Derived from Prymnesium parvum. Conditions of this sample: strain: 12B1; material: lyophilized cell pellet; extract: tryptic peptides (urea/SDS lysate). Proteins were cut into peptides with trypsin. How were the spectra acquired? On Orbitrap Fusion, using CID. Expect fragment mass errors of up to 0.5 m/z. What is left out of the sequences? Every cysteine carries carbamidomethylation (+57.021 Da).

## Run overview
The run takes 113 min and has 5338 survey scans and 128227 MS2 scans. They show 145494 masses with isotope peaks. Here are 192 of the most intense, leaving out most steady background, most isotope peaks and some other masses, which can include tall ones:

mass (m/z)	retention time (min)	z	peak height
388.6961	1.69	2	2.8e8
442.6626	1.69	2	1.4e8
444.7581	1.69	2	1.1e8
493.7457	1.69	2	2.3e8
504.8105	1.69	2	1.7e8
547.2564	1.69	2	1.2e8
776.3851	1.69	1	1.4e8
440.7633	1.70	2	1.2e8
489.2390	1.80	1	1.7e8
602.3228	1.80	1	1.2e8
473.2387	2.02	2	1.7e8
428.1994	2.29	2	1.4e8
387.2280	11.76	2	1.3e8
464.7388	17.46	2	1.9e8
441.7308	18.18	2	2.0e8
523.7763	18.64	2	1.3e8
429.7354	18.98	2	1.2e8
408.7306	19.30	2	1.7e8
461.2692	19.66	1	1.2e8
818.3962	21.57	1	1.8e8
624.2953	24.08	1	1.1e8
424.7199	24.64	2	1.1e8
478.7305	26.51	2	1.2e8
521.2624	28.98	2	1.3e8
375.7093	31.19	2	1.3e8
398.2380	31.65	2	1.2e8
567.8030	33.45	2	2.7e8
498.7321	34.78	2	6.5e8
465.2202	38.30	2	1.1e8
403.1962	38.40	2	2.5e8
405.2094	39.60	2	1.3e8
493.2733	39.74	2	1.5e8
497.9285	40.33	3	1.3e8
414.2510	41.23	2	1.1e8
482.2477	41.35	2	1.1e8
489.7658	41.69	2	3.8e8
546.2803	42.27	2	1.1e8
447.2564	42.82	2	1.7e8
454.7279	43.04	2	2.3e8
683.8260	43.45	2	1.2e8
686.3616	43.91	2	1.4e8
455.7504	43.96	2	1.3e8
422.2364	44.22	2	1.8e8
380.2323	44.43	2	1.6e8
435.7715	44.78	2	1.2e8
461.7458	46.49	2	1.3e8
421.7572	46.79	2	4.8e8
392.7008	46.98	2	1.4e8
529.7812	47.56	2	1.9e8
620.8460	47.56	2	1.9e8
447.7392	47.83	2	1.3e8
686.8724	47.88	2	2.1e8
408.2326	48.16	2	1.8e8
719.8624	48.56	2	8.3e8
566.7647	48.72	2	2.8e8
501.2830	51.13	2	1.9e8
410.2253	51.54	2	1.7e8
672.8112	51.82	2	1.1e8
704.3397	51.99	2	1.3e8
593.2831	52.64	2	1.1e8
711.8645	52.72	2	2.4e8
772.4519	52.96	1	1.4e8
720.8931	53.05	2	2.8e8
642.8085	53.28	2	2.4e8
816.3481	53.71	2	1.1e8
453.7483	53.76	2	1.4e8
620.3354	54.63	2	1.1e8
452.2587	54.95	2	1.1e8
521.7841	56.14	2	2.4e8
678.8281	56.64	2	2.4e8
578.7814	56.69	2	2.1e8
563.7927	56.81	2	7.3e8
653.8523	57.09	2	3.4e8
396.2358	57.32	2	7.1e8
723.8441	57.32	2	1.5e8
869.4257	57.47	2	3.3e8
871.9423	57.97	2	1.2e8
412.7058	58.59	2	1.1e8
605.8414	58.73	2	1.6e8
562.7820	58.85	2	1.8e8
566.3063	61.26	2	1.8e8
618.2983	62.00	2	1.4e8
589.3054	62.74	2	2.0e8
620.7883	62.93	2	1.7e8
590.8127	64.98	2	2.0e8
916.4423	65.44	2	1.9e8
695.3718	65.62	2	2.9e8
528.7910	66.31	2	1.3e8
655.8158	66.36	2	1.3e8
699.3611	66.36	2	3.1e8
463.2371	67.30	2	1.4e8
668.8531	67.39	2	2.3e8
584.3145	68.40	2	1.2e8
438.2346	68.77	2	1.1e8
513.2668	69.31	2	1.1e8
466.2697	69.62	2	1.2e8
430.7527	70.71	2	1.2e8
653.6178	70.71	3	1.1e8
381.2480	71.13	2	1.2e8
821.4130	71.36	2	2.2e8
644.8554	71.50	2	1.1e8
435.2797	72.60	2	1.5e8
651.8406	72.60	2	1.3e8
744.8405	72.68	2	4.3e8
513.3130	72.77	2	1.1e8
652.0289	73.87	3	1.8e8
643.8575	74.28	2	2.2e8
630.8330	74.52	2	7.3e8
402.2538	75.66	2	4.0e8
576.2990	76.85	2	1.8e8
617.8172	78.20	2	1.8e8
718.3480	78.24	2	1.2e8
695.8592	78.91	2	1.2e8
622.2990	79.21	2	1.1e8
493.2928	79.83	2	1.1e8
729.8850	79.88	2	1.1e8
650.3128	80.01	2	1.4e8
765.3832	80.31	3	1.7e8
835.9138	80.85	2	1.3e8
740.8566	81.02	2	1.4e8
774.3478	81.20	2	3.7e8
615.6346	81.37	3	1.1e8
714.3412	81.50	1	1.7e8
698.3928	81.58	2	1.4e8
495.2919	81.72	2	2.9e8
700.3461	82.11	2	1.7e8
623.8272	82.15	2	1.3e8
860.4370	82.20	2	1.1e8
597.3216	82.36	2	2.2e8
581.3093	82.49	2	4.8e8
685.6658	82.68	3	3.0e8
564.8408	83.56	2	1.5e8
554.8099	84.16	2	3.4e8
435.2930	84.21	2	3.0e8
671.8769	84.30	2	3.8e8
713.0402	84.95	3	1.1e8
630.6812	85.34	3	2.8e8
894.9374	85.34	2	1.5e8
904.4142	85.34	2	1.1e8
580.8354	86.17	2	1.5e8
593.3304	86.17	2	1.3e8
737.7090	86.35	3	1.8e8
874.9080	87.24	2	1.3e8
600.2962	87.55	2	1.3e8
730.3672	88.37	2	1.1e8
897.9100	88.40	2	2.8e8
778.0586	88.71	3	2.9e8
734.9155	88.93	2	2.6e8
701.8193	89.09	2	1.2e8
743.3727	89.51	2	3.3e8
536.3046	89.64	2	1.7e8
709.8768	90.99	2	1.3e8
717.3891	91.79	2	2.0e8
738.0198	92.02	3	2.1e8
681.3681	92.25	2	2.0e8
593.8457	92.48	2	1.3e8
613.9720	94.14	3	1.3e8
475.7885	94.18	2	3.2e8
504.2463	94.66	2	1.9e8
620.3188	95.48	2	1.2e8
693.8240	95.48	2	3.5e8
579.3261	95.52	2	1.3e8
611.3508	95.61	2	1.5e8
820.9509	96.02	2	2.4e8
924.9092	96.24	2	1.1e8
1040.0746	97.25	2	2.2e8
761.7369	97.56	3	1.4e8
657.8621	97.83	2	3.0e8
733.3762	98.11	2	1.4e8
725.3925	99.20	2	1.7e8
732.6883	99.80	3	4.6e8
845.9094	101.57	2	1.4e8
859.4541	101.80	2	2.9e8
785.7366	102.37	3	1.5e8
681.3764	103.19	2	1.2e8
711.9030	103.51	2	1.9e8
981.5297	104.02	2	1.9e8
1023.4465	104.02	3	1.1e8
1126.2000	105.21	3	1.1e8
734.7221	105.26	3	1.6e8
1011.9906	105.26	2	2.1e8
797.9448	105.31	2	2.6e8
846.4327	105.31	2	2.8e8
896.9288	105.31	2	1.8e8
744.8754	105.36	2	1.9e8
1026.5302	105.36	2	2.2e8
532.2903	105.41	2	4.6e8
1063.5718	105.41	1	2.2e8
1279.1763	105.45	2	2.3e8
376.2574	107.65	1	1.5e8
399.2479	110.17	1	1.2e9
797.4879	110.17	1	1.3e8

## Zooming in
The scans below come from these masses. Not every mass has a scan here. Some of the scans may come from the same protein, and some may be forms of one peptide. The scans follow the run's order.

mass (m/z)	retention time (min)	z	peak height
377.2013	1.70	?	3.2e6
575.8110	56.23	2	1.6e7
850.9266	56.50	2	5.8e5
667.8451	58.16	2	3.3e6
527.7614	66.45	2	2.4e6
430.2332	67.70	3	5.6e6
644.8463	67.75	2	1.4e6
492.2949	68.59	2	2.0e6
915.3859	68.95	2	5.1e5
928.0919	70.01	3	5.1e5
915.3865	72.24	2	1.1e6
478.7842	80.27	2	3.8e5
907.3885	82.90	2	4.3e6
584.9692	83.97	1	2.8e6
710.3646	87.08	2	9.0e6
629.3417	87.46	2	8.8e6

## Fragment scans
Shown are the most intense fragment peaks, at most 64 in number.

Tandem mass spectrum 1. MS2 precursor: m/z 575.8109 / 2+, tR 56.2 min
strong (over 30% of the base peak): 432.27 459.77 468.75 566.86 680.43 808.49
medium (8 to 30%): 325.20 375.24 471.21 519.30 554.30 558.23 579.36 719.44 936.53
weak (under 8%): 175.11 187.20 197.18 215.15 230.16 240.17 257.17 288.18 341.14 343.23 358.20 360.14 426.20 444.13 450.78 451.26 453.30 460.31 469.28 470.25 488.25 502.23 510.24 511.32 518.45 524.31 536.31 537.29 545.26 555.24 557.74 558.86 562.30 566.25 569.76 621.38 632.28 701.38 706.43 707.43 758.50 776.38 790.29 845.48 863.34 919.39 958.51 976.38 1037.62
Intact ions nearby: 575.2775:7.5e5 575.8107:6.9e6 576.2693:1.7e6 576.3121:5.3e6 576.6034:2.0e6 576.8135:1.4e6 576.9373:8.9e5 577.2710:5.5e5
Call: LTQQTFGSLR (confidence 99%)
Protein: Transketolase-like pyrimidine-binding domain-containing protein (AB1Y20_007829, A0AB34ISY3)
Fragment matches:
| m/z | ion |
|---|---|
| 175.11 | y1 |
| 288.18 | y2 |
| 375.24 | y3 |
| 432.27 | y4 |
| 579.36 | y5 |
| 680.43 | y6 |
| 808.49 | y7 |
| 936.53 | y8 |
| 468.75 | y8^2+ |
| 519.30 | y9^2+ |
| 215.15 | b2 |
| 343.23 | b3 |
| 471.21 | b4 |
| 719.44 | b6 |
| 776.38 | b7 |
| 358.20 | y3-17 |
| 562.30 | y5-17 |
| 459.77 | y8-18^2+ |
| 197.18 | b2-18 |
| 325.20 | b3-18 |
| 453.30 | b4-18 |
| 554.30 | b5-18 |
| 701.38 | b6-18 |
| 758.50 | b7-18 |
| 845.48 | b8-18 |
| 958.51 | b9-18 |
| 187.20 | a2 |
| 566.86 | p-18^2+ |

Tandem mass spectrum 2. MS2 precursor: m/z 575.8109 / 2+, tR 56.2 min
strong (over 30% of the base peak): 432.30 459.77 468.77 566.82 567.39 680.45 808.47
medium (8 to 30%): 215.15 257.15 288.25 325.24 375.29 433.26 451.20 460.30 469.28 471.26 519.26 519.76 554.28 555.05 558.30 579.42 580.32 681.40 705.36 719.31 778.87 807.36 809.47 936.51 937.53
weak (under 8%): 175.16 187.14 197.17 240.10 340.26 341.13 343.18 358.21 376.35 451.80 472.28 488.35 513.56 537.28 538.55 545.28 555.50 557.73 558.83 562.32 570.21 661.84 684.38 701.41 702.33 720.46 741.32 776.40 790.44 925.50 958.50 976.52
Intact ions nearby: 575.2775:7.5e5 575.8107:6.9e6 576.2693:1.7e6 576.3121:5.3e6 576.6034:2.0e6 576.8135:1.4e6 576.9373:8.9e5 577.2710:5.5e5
Same precursor as scan 1 and at about the same time. Recurring here: scan 1's y3, y4, y5, y6, y7, y8, y8^2+ and y9^2+.
Call: LTQQTFGSLR (confidence 99%)
Protein: Transketolase-like pyrimidine-binding domain-containing protein (AB1Y20_007829, A0AB34ISY3)
Fragment matches:
| m/z | ion |
|---|---|
| 175.16 | y1 |
| 288.25 | y2 |
| 375.29 | y3 |
| 432.30 | y4 |
| 579.42 | y5 |
| 680.45 | y6 |
| 808.47 | y7 |
| 936.51 | y8 |
| 468.77 | y8^2+ |
| 519.26 | y9^2+ |
| 215.15 | b2 |
| 343.18 | b3 |
| 471.26 | b4 |
| 719.31 | b6 |
| 776.40 | b7 |
| 976.52 | b9 |
| 358.21 | y3-17 |
| 562.32 | y5-17 |
| 790.44 | y7-18 |
| 459.77 | y8-18^2+ |
| 197.17 | b2-18 |
| 325.24 | b3-18 |
| 554.28 | b5-18 |
| 701.41 | b6-18 |
| 958.50 | b9-18 |
| 187.14 | a2 |
| 566.82 | p-18^2+ |
| 376.35 | y3 M+1 |
| 433.26 | y4 M+1 |
| 472.28 | b4 M+1 |
| 681.40 | y6 M+1 |
| 720.46 | b6 M+1 |
| 809.47 | y7 M+1 |
| 937.53 | y8 M+1 |

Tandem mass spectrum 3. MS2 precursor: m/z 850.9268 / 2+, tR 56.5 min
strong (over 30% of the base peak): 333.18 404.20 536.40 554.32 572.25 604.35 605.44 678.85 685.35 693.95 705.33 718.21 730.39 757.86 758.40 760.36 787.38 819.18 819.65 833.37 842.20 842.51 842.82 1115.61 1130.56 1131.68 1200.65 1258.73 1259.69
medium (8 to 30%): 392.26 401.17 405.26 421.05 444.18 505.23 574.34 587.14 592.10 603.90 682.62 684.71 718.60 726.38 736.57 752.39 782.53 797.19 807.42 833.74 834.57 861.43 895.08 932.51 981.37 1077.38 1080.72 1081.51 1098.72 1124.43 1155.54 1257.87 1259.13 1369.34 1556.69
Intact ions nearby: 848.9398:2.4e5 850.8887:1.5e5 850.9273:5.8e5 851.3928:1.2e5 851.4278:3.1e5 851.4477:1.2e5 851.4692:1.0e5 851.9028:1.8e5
Call: SVEQGPQNSAVSLAASR (confidence 99%)
Protein: Uncharacterized protein (AB1Y20_009323, A0AB34K449)
Fragment matches:
| m/z | ion |
|---|---|
| 333.18 | y3 |
| 404.20 | y4 |
| 604.35 | y6 |
| 861.43 | y9 |
| 1200.65 | y12 |
| 1257.87 | y13 |
| 757.86 | y15^2+ |
| 807.42 | y16^2+ |
| 444.18 | b4 |
| 726.38 | b7 |
| 981.37 | b10-17 |
| 842.20 | p-18^2+ |
| 605.44 | y6 M+1 |

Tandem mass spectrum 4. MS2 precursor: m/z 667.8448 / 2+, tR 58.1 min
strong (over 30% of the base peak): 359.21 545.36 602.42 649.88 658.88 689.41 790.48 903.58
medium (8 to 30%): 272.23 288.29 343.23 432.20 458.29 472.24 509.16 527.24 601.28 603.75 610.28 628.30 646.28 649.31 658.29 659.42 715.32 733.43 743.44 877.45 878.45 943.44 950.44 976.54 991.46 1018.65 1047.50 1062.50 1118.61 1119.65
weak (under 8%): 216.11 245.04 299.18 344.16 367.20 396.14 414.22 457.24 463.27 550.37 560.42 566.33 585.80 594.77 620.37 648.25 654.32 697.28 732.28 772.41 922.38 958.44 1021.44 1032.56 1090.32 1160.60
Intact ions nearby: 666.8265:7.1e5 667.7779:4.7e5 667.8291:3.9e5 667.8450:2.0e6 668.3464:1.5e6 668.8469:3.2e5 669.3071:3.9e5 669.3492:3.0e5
Call: GASTDLTSGSVALR (confidence 99%)
Protein: Uncharacterized protein (AB1Y20_009323, A0AB34K449)
Fragment matches:
| m/z | ion |
|---|---|
| 288.29 | y2 |
| 359.21 | y3 |
| 458.29 | y4 |
| 545.36 | y5 |
| 602.42 | y6 |
| 689.41 | y7 |
| 790.48 | y8 |
| 903.58 | y9 |
| 1018.65 | y10 |
| 1119.65 | y11 |
| 560.42 | y11^2+ |
| 216.11 | b3 |
| 432.20 | b5 |
| 646.28 | b7 |
| 733.43 | b8 |
| 877.45 | b10 |
| 976.54 | b11 |
| 1047.50 | b12 |
| 1160.60 | b13 |
| 299.18 | b4-18 |
| 414.22 | b5-18 |
| 527.24 | b6-18 |
| 628.30 | b7-18 |
| 715.32 | b8-18 |
| 958.44 | b11-18 |
| 658.88 | p-18^2+ |

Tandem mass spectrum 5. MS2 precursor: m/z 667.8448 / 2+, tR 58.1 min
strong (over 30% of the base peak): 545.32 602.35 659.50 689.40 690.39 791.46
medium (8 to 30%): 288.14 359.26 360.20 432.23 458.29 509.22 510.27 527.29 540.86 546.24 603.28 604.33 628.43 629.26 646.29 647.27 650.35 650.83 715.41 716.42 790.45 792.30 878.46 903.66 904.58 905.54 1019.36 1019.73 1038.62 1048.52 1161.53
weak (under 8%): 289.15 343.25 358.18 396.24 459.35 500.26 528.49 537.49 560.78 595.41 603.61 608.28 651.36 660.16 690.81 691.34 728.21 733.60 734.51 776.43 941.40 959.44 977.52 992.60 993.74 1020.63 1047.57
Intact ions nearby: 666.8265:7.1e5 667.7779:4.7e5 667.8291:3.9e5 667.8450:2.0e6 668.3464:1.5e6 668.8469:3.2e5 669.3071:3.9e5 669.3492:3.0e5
The same precursor as scan 4 and at about the same time. Recurring here: that scan's y2, y3, y4, y5, y6, y7, y8 and y9.
Call: GASTDLTSGSVALR (confidence 99%)
Protein: Uncharacterized protein (AB1Y20_009323, A0AB34K449)
Fragment matches:
| m/z | ion |
|---|---|
| 288.14 | y2 |
| 359.26 | y3 |
| 458.29 | y4 |
| 545.32 | y5 |
| 602.35 | y6 |
| 689.40 | y7 |
| 790.45 | y8 |
| 903.66 | y9 |
| 432.23 | b5 |
| 646.29 | b7 |
| 1047.57 | b12 |
| 715.41 | b8-18 |
| 959.44 | b11-17 |
| 527.29 | b6-18 or y5-18 |
| 459.35 | y4 M+1 |

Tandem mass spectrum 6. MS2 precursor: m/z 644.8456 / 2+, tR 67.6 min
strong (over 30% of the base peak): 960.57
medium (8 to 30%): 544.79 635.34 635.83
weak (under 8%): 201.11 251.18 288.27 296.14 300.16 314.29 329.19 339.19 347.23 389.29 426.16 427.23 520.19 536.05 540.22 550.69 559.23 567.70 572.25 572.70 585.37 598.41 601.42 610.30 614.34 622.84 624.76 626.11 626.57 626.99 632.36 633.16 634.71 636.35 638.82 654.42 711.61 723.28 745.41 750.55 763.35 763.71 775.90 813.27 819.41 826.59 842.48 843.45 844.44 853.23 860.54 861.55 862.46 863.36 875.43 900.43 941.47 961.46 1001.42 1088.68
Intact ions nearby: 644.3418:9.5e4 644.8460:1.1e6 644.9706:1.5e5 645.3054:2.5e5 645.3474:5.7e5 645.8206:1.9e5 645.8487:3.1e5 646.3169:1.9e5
Call: SLKPLDMDTLR (confidence 99%)
Protein: Transketolase-like pyrimidine-binding domain-containing protein (AB1Y20_007829, A0AB34ISY3)
Fragment matches:
| m/z | ion |
|---|---|
| 288.27 | y2 |
| 389.29 | y3 |
| 635.34 | y5 |
| 960.57 | y8 |
| 1088.68 | y9 |
| 544.79 | y9^2+ |
| 601.42 | y10^2+ |
| 329.19 | b3 |
| 654.42 | b6 |
| 900.43 | b8 |
| 635.83 | p-18^2+ |
| 961.46 | y8 M+1 |

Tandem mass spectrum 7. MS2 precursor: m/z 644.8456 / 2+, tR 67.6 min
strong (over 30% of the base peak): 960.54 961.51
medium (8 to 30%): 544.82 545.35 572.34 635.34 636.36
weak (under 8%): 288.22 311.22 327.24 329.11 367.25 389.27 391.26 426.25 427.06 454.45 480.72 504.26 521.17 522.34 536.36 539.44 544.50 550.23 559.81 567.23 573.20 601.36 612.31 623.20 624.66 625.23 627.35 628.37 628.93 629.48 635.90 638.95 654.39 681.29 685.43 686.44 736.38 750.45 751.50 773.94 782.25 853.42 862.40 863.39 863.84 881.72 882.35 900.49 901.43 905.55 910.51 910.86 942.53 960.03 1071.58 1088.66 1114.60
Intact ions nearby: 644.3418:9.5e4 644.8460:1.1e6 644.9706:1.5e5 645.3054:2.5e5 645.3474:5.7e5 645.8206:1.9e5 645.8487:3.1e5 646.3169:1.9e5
Same precursor as scan 6 and at about the same time. Shared peaks include scan 6's b3, b6, b8, y3, y5, y8, y9^2+ and y10^2+.
Call: SLKPLDMDTLR (confidence 99%)
Protein: Transketolase-like pyrimidine-binding domain-containing protein (AB1Y20_007829, A0AB34ISY3)
Fragment matches:
| m/z | ion |
|---|---|
| 389.27 | y3 |
| 635.34 | y5 |
| 750.45 | y6 |
| 863.39 | y7 |
| 960.54 | y8 |
| 544.82 | y9^2+ |
| 601.36 | y10^2+ |
| 329.11 | b3 |
| 426.25 | b4 |
| 654.39 | b6 |
| 900.49 | b8 |
| 522.34 | b5-17 |
| 635.90 | p-18^2+ |
| 751.50 | y6 M+1 |
| 901.43 | b8 M+1 |
| 961.51 | y8 M+1 |

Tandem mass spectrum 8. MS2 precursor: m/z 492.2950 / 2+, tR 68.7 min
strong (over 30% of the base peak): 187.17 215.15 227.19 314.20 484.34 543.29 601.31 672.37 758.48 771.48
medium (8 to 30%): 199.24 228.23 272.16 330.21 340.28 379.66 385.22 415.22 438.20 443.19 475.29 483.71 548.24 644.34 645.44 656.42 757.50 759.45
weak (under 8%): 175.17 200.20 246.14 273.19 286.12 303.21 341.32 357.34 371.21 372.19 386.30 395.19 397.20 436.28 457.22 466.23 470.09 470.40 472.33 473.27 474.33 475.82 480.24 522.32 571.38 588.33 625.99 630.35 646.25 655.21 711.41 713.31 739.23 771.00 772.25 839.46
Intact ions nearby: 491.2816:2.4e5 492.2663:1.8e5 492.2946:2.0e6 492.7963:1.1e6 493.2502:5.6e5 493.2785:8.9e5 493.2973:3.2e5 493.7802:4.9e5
Call: LLLGDTVPR (confidence 99%)
Protein: Uncharacterized protein (AB1Y20_009323, A0AB34K449)
Fragment matches:
| m/z | ion |
|---|---|
| 175.17 | y1 |
| 272.16 | y2 |
| 371.21 | y3 |
| 472.33 | y4 |
| 644.34 | y6 |
| 757.50 | y7 |
| 227.19 | b2 |
| 340.28 | b3 |
| 397.20 | b4 |
| 199.24 | a2 |

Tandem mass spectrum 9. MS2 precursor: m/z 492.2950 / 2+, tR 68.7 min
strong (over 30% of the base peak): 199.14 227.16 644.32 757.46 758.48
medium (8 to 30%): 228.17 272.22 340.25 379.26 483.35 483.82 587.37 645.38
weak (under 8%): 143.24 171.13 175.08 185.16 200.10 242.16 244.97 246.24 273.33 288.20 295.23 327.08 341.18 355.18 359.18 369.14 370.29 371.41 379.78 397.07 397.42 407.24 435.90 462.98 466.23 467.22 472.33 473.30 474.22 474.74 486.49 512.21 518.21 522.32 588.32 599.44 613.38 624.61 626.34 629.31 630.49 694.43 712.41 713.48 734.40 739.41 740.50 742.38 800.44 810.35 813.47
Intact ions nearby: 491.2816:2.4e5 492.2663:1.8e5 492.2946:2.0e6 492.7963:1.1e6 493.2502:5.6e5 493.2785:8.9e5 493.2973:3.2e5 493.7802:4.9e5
The same precursor as scan 8 and at about the same time. Recurring here: that scan's b2, b3, y1, y2, y3, y4, y6 and y7.
Call: LLLGDTVPR (confidence 99%)
Protein: Uncharacterized protein (AB1Y20_009323, A0AB34K449)
Fragment matches:
| m/z | ion |
|---|---|
| 175.08 | y1 |
| 272.22 | y2 |
| 371.41 | y3 |
| 472.33 | y4 |
| 587.37 | y5 |
| 644.32 | y6 |
| 757.46 | y7 |
| 435.90 | y8^2+ |
| 227.16 | b2 |
| 340.25 | b3 |
| 613.38 | b6 |
| 712.41 | b7 |
| 626.34 | y6-18 |
| 739.41 | y7-18 |
| 199.14 | a2 |
| 379.26 | b4-18 or y7^2+ |
| 483.35 | p-18^2+ |
| 588.32 | y5 M+1 |
| 645.38 | y6 M+1 |
| 713.48 | b7 M+1 |
| 758.48 | y7 M+1 |

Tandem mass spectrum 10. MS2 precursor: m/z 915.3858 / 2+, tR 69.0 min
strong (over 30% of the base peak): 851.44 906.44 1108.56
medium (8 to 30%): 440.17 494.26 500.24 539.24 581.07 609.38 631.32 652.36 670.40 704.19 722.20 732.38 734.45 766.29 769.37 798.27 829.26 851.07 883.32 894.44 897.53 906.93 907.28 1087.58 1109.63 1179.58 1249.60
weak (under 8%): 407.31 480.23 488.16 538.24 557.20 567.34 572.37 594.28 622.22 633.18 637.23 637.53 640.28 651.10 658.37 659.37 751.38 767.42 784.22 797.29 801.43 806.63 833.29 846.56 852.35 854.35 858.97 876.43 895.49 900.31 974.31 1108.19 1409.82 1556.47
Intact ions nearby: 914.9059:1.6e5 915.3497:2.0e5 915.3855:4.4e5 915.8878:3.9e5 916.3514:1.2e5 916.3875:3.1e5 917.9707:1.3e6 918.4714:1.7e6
Call: LCM(+15.99)DDAPVPYASSMEK (confidence 99%)
Protein: Transketolase-like pyrimidine-binding domain-containing protein (AB1Y20_007829, A0AB34ISY3)
Fragment matches:
| m/z | ion |
|---|---|
| 407.31 | y3 |
| 494.26 | y4 |
| 652.36 | y6 |
| 1108.56 | y10 |
| 1179.58 | y11 |
| 858.97 | y15^2+ |
| 651.10 | b5 |
| 722.20 | b6 |
| 1249.60 | b11 |
| 797.29 | y7-18 |
| 798.27 | y7-17 |
| 894.44 | y8-18 |
| 633.18 | b5-18 |
| 704.19 | b6-18 |
| 801.43 | b7-18 |
| 900.31 | b8-18 |
| 906.44 | p-18^2+ |
| 1109.63 | y10 M+1 |

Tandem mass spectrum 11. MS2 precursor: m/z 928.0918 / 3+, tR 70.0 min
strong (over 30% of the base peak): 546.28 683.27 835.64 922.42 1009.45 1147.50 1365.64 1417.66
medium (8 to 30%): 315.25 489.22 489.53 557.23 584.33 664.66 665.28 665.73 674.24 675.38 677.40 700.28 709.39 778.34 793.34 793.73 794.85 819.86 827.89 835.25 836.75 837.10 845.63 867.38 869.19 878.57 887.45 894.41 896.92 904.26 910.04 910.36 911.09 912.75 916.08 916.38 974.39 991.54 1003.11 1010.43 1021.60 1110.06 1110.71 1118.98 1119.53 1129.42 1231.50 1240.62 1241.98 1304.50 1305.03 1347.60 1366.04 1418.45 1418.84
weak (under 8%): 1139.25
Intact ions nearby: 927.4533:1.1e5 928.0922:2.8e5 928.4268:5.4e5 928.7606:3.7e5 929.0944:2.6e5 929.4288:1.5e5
Call: EAVLHSQESYCLPASTSSGTMGSVQR (confidence 99%)
Protein: Uncharacterized protein (AB1Y20_009323, A0AB34K449)
Fragment matches:
| m/z | ion |
|---|---|
| 489.22 | y4 |
| 546.28 | y5 |
| 677.40 | y6 |
| 778.34 | y7 |
| 835.64 | y8 |
| 922.42 | y9 |
| 1009.45 | y10 |
| 1365.64 | y14 |
| 683.27 | y14^2+ |
| 819.86 | y16^2+ |
| 1241.98 | y23^2+ |
| 894.41 | b8 |
| 1304.50 | b11 |
| 1417.66 | b12 |
| 709.39 | b12^2+ |
| 793.34 | b14^2+ |
| 837.10 | b15^2+ |
| 887.45 | b16^2+ |
| 974.39 | b18^2+ |
| 1003.11 | b19^2+ |
| 1118.98 | b21^2+ |
| 1147.50 | b22^2+ |
| 1240.62 | b24^2+ |
| 1305.03 | b25^2+ |
| 1347.60 | y14-18 |
| 827.89 | b15-18^2+ |
| 878.57 | b16-18^2+ |
| 1110.06 | b21-18^2+ |
| 1139.25 | b22-17^2+ |
| 1231.50 | b24-18^2+ |
| 836.75 | y8 M+1 |
| 1010.43 | y10 M+1 |

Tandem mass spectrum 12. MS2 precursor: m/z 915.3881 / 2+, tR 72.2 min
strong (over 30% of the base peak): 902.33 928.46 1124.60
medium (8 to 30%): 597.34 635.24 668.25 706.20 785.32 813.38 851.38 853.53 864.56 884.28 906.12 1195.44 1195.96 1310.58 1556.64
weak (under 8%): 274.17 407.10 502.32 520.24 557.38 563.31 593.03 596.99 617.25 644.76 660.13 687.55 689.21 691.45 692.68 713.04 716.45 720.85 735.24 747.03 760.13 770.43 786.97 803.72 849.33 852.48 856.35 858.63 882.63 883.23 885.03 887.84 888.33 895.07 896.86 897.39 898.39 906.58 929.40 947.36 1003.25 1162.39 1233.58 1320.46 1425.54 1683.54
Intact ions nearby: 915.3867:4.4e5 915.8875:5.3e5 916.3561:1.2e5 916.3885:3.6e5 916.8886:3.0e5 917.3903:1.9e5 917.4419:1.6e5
Call: LCMDDAPVPYASSM(+15.99)EK (confidence 99%)
Protein: Transketolase-like pyrimidine-binding domain-containing protein (AB1Y20_007829, A0AB34ISY3)
Fragment matches:
| m/z | ion |
|---|---|
| 597.34 | y5 |
| 668.25 | y6 |
| 928.46 | y8 |
| 1124.60 | y10 |
| 1195.44 | y11 |
| 1310.58 | y12 |
| 1425.54 | y13 |
| 1556.64 | y14 |
| 274.17 | b2 |
| 520.24 | b4 |
| 635.24 | b5 |
| 706.20 | b6 |
| 902.33 | b8 |
| 1162.39 | b10 |
| 1233.58 | b11 |
| 1320.46 | b12 |
| 1683.54 | b15 |
| 813.38 | y7-18 |
| 502.32 | b4-18 |
| 617.25 | b5-18 |
| 785.32 | b7-18 |
| 884.28 | b8-18 |
| 906.12 | p-18^2+ |
| 929.40 | y8 M+1 |

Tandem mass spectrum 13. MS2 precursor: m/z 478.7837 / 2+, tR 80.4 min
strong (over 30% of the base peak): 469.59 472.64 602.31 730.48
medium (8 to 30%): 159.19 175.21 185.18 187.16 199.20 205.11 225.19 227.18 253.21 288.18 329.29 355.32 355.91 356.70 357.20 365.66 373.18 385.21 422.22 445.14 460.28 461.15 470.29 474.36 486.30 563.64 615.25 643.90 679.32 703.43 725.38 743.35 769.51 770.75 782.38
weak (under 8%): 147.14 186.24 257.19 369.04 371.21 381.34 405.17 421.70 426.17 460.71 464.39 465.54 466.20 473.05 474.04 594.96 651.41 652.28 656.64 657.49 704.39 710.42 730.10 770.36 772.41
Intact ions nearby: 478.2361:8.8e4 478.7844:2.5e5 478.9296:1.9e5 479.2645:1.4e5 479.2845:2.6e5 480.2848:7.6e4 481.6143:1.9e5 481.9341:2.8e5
Call: LLQQWLR (confidence 99%)
Protein: DUF3089 domain-containing protein (AB1Y20_007698, A0AB34IVZ2)
Fragment matches:
| m/z | ion |
|---|---|
| 175.21 | y1 |
| 288.18 | y2 |
| 474.36 | y3 |
| 602.31 | y4 |
| 730.48 | y5 |
| 227.18 | b2 |
| 355.32 | b3 |
| 782.38 | b6 |
| 651.41 | b5-18 |
| 199.20 | a2 |
| 469.59 | p-18^2+ |
| 159.19 | W immonium |

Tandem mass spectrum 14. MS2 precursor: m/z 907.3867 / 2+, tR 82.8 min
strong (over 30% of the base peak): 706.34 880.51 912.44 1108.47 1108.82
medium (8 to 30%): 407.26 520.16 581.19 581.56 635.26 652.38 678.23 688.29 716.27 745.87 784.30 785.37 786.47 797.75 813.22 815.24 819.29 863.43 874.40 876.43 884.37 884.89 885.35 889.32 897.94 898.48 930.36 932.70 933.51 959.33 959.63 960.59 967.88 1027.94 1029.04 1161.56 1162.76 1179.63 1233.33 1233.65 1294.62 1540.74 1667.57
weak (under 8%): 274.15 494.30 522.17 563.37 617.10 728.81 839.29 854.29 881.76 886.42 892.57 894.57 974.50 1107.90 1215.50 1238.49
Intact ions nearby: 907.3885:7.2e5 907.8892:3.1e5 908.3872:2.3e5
Compared with scan 10, this peptide measures about 16.00 Da lighter. The peaks in common include scan 10's y3, y4, y6, y10 and y11. Moved by the same mass: scan 10's b5 to 635.26, b6 to 706.34, b11 to 1233.65.
Call: LCMDDAPVPYASSMEK (confidence 99%)
Protein: Transketolase-like pyrimidine-binding domain-containing protein (AB1Y20_007829, A0AB34ISY3)
Fragment matches:
| m/z | ion |
|---|---|
| 407.26 | y3 |
| 494.30 | y4 |
| 581.19 | y5 |
| 652.38 | y6 |
| 912.44 | y8 |
| 1108.47 | y10 |
| 1179.63 | y11 |
| 1294.62 | y12 |
| 1540.74 | y14 |
| 274.15 | b2 |
| 520.16 | b4 |
| 635.26 | b5 |
| 706.34 | b6 |
| 1233.65 | b11 |
| 563.37 | y5-18 |
| 894.57 | y8-18 |
| 1161.56 | y11-18 |
| 688.29 | b6-18 |
| 785.37 | b7-18 |
| 884.37 | b8-18 |
| 1215.50 | b11-18 |
| 678.23 | a6 |
| 874.40 | a8 |
| 898.48 | p-18^2+ |

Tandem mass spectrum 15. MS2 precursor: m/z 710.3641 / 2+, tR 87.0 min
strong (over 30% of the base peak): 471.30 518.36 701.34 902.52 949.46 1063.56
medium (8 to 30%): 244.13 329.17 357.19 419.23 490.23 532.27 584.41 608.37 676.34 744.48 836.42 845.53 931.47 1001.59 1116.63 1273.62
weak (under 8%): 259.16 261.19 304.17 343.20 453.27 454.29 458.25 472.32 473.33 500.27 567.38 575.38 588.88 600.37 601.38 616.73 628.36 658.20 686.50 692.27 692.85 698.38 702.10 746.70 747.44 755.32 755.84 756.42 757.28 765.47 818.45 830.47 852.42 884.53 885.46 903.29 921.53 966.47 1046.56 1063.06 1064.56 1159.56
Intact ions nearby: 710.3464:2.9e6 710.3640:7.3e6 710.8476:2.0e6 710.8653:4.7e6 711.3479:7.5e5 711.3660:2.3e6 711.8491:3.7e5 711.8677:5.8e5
Call: GFVDVGTCLPLNK (confidence 99%)
Protein: Transketolase-like pyrimidine-binding domain-containing protein (AB1Y20_007829, A0AB34ISY3)
Fragment matches:
| m/z | ion |
|---|---|
| 261.19 | y2 |
| 471.30 | y4 |
| 584.41 | y5 |
| 744.48 | y6 |
| 845.53 | y7 |
| 902.52 | y8 |
| 1001.59 | y9 |
| 1116.63 | y10 |
| 608.37 | y11^2+ |
| 304.17 | b3 |
| 419.23 | b4 |
| 518.36 | b5 |
| 575.38 | b6 |
| 676.34 | b7 |
| 836.42 | b8 |
| 949.46 | b9 |
| 1046.56 | b10 |
| 1159.56 | b11 |
| 1273.62 | b12 |
| 244.13 | y2-17 |
| 357.19 | y3-17 |
| 453.27 | y4-18 |
| 454.29 | y4-17 |
| 567.38 | y5-17 |
| 884.53 | y8-18 |
| 500.27 | b5-18 |
| 818.45 | b8-18 |
| 931.47 | b9-18 |
| 490.23 | a5 |
| 921.53 | a9 |
| 701.34 | p-18^2+ |
| 472.32 | y4 M+1 |

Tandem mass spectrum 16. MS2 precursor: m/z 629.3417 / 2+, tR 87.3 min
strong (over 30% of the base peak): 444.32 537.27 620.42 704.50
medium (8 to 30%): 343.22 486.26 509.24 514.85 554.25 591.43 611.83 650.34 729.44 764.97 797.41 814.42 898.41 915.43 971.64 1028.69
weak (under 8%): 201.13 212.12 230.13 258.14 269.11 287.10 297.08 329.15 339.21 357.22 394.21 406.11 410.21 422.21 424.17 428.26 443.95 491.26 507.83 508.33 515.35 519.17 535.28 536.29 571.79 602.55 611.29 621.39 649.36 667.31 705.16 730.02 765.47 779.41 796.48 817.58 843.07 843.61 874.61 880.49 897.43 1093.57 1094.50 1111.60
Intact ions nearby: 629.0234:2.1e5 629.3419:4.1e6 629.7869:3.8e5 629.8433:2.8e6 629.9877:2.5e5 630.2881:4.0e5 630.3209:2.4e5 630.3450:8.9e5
Call: DNGPGILFTPVK (confidence 99%)
Protein: Transketolase-like pyrimidine-binding domain-containing protein (AB1Y20_007829, A0AB34ISY3)
Fragment matches:
| m/z | ion |
|---|---|
| 343.22 | y3 |
| 444.32 | y4 |
| 591.43 | y5 |
| 704.50 | y6 |
| 817.58 | y7 |
| 874.61 | y8 |
| 971.64 | y9 |
| 486.26 | y9^2+ |
| 1028.69 | y10 |
| 514.85 | y10^2+ |
| 571.79 | y11^2+ |
| 230.13 | b2 |
| 287.10 | b3 |
| 554.25 | b6 |
| 667.31 | b7 |
| 814.42 | b8 |
| 915.43 | b9 |
| 1111.60 | b11 |
| 212.12 | b2-18 |
| 269.11 | b3-18 |
| 424.17 | b5-17 |
| 536.29 | b6-18 |
| 537.27 | b6-17 |
| 649.36 | b7-18 |
| 650.34 | b7-17 |
| 796.48 | b8-18 |
| 797.41 | b8-17 |
| 897.43 | b9-18 |
| 898.41 | b9-17 |
| 1093.57 | b11-18 |
| 620.42 | p-18^2+ |

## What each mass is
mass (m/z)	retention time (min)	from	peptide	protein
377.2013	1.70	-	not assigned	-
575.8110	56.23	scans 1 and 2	LTQQTFGSLR	Transketolase-like pyrimidine-binding domain-containing protein (A0AB34ISY3)
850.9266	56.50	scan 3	SVEQGPQNSAVSLAASR	Uncharacterized protein (A0AB34K449)
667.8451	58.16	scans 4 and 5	GASTDLTSGSVALR	Uncharacterized protein (A0AB34K449)
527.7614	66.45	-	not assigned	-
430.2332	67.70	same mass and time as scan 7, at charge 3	SLKPLDMDTLR	Transketolase-like pyrimidine-binding domain-containing protein (A0AB34ISY3)
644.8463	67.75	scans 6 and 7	SLKPLDMDTLR	Transketolase-like pyrimidine-binding domain-containing protein (A0AB34ISY3)
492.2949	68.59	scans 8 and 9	LLLGDTVPR	Uncharacterized protein (A0AB34K449)
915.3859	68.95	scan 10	LCM(+15.99)DDAPVPYASSMEK	Transketolase-like pyrimidine-binding domain-containing protein (A0AB34ISY3)
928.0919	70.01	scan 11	EAVLHSQESYCLPASTSSGTMGSVQR	Uncharacterized protein (A0AB34K449)
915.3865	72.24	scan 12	LCMDDAPVPYASSM(+15.99)EK	Transketolase-like pyrimidine-binding domain-containing protein (A0AB34ISY3)
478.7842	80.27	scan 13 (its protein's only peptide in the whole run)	LLQQWLR	DUF3089 domain-containing protein (A0AB34IVZ2) (rests on one peptide)
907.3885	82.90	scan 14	LCMDDAPVPYASSMEK	Transketolase-like pyrimidine-binding domain-containing protein (A0AB34ISY3)
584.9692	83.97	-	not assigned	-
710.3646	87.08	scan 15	GFVDVGTCLPLNK	Transketolase-like pyrimidine-binding domain-containing protein (A0AB34ISY3)
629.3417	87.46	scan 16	DNGPGILFTPVK	Transketolase-like pyrimidine-binding domain-containing protein (A0AB34ISY3)

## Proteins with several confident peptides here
- Scans 1, 2, 6, 7, 10, 12, 14, 15 and 16: 5 peptides of Transketolase-like pyrimidine-binding domain-containing protein (AB1Y20_007829, A0AB34ISY3). These scans cover residues 506-515, 628-639, 646-658, 709-719 and 763-778 of its 799 residues.
- Scans 3, 4, 5, 8, 9 and 11: 4 peptides of Uncharacterized protein (AB1Y20_009323, A0AB34K449). These scans cover residues 66-91, 312-325, 329-345 and 380-388 of its 432 residues.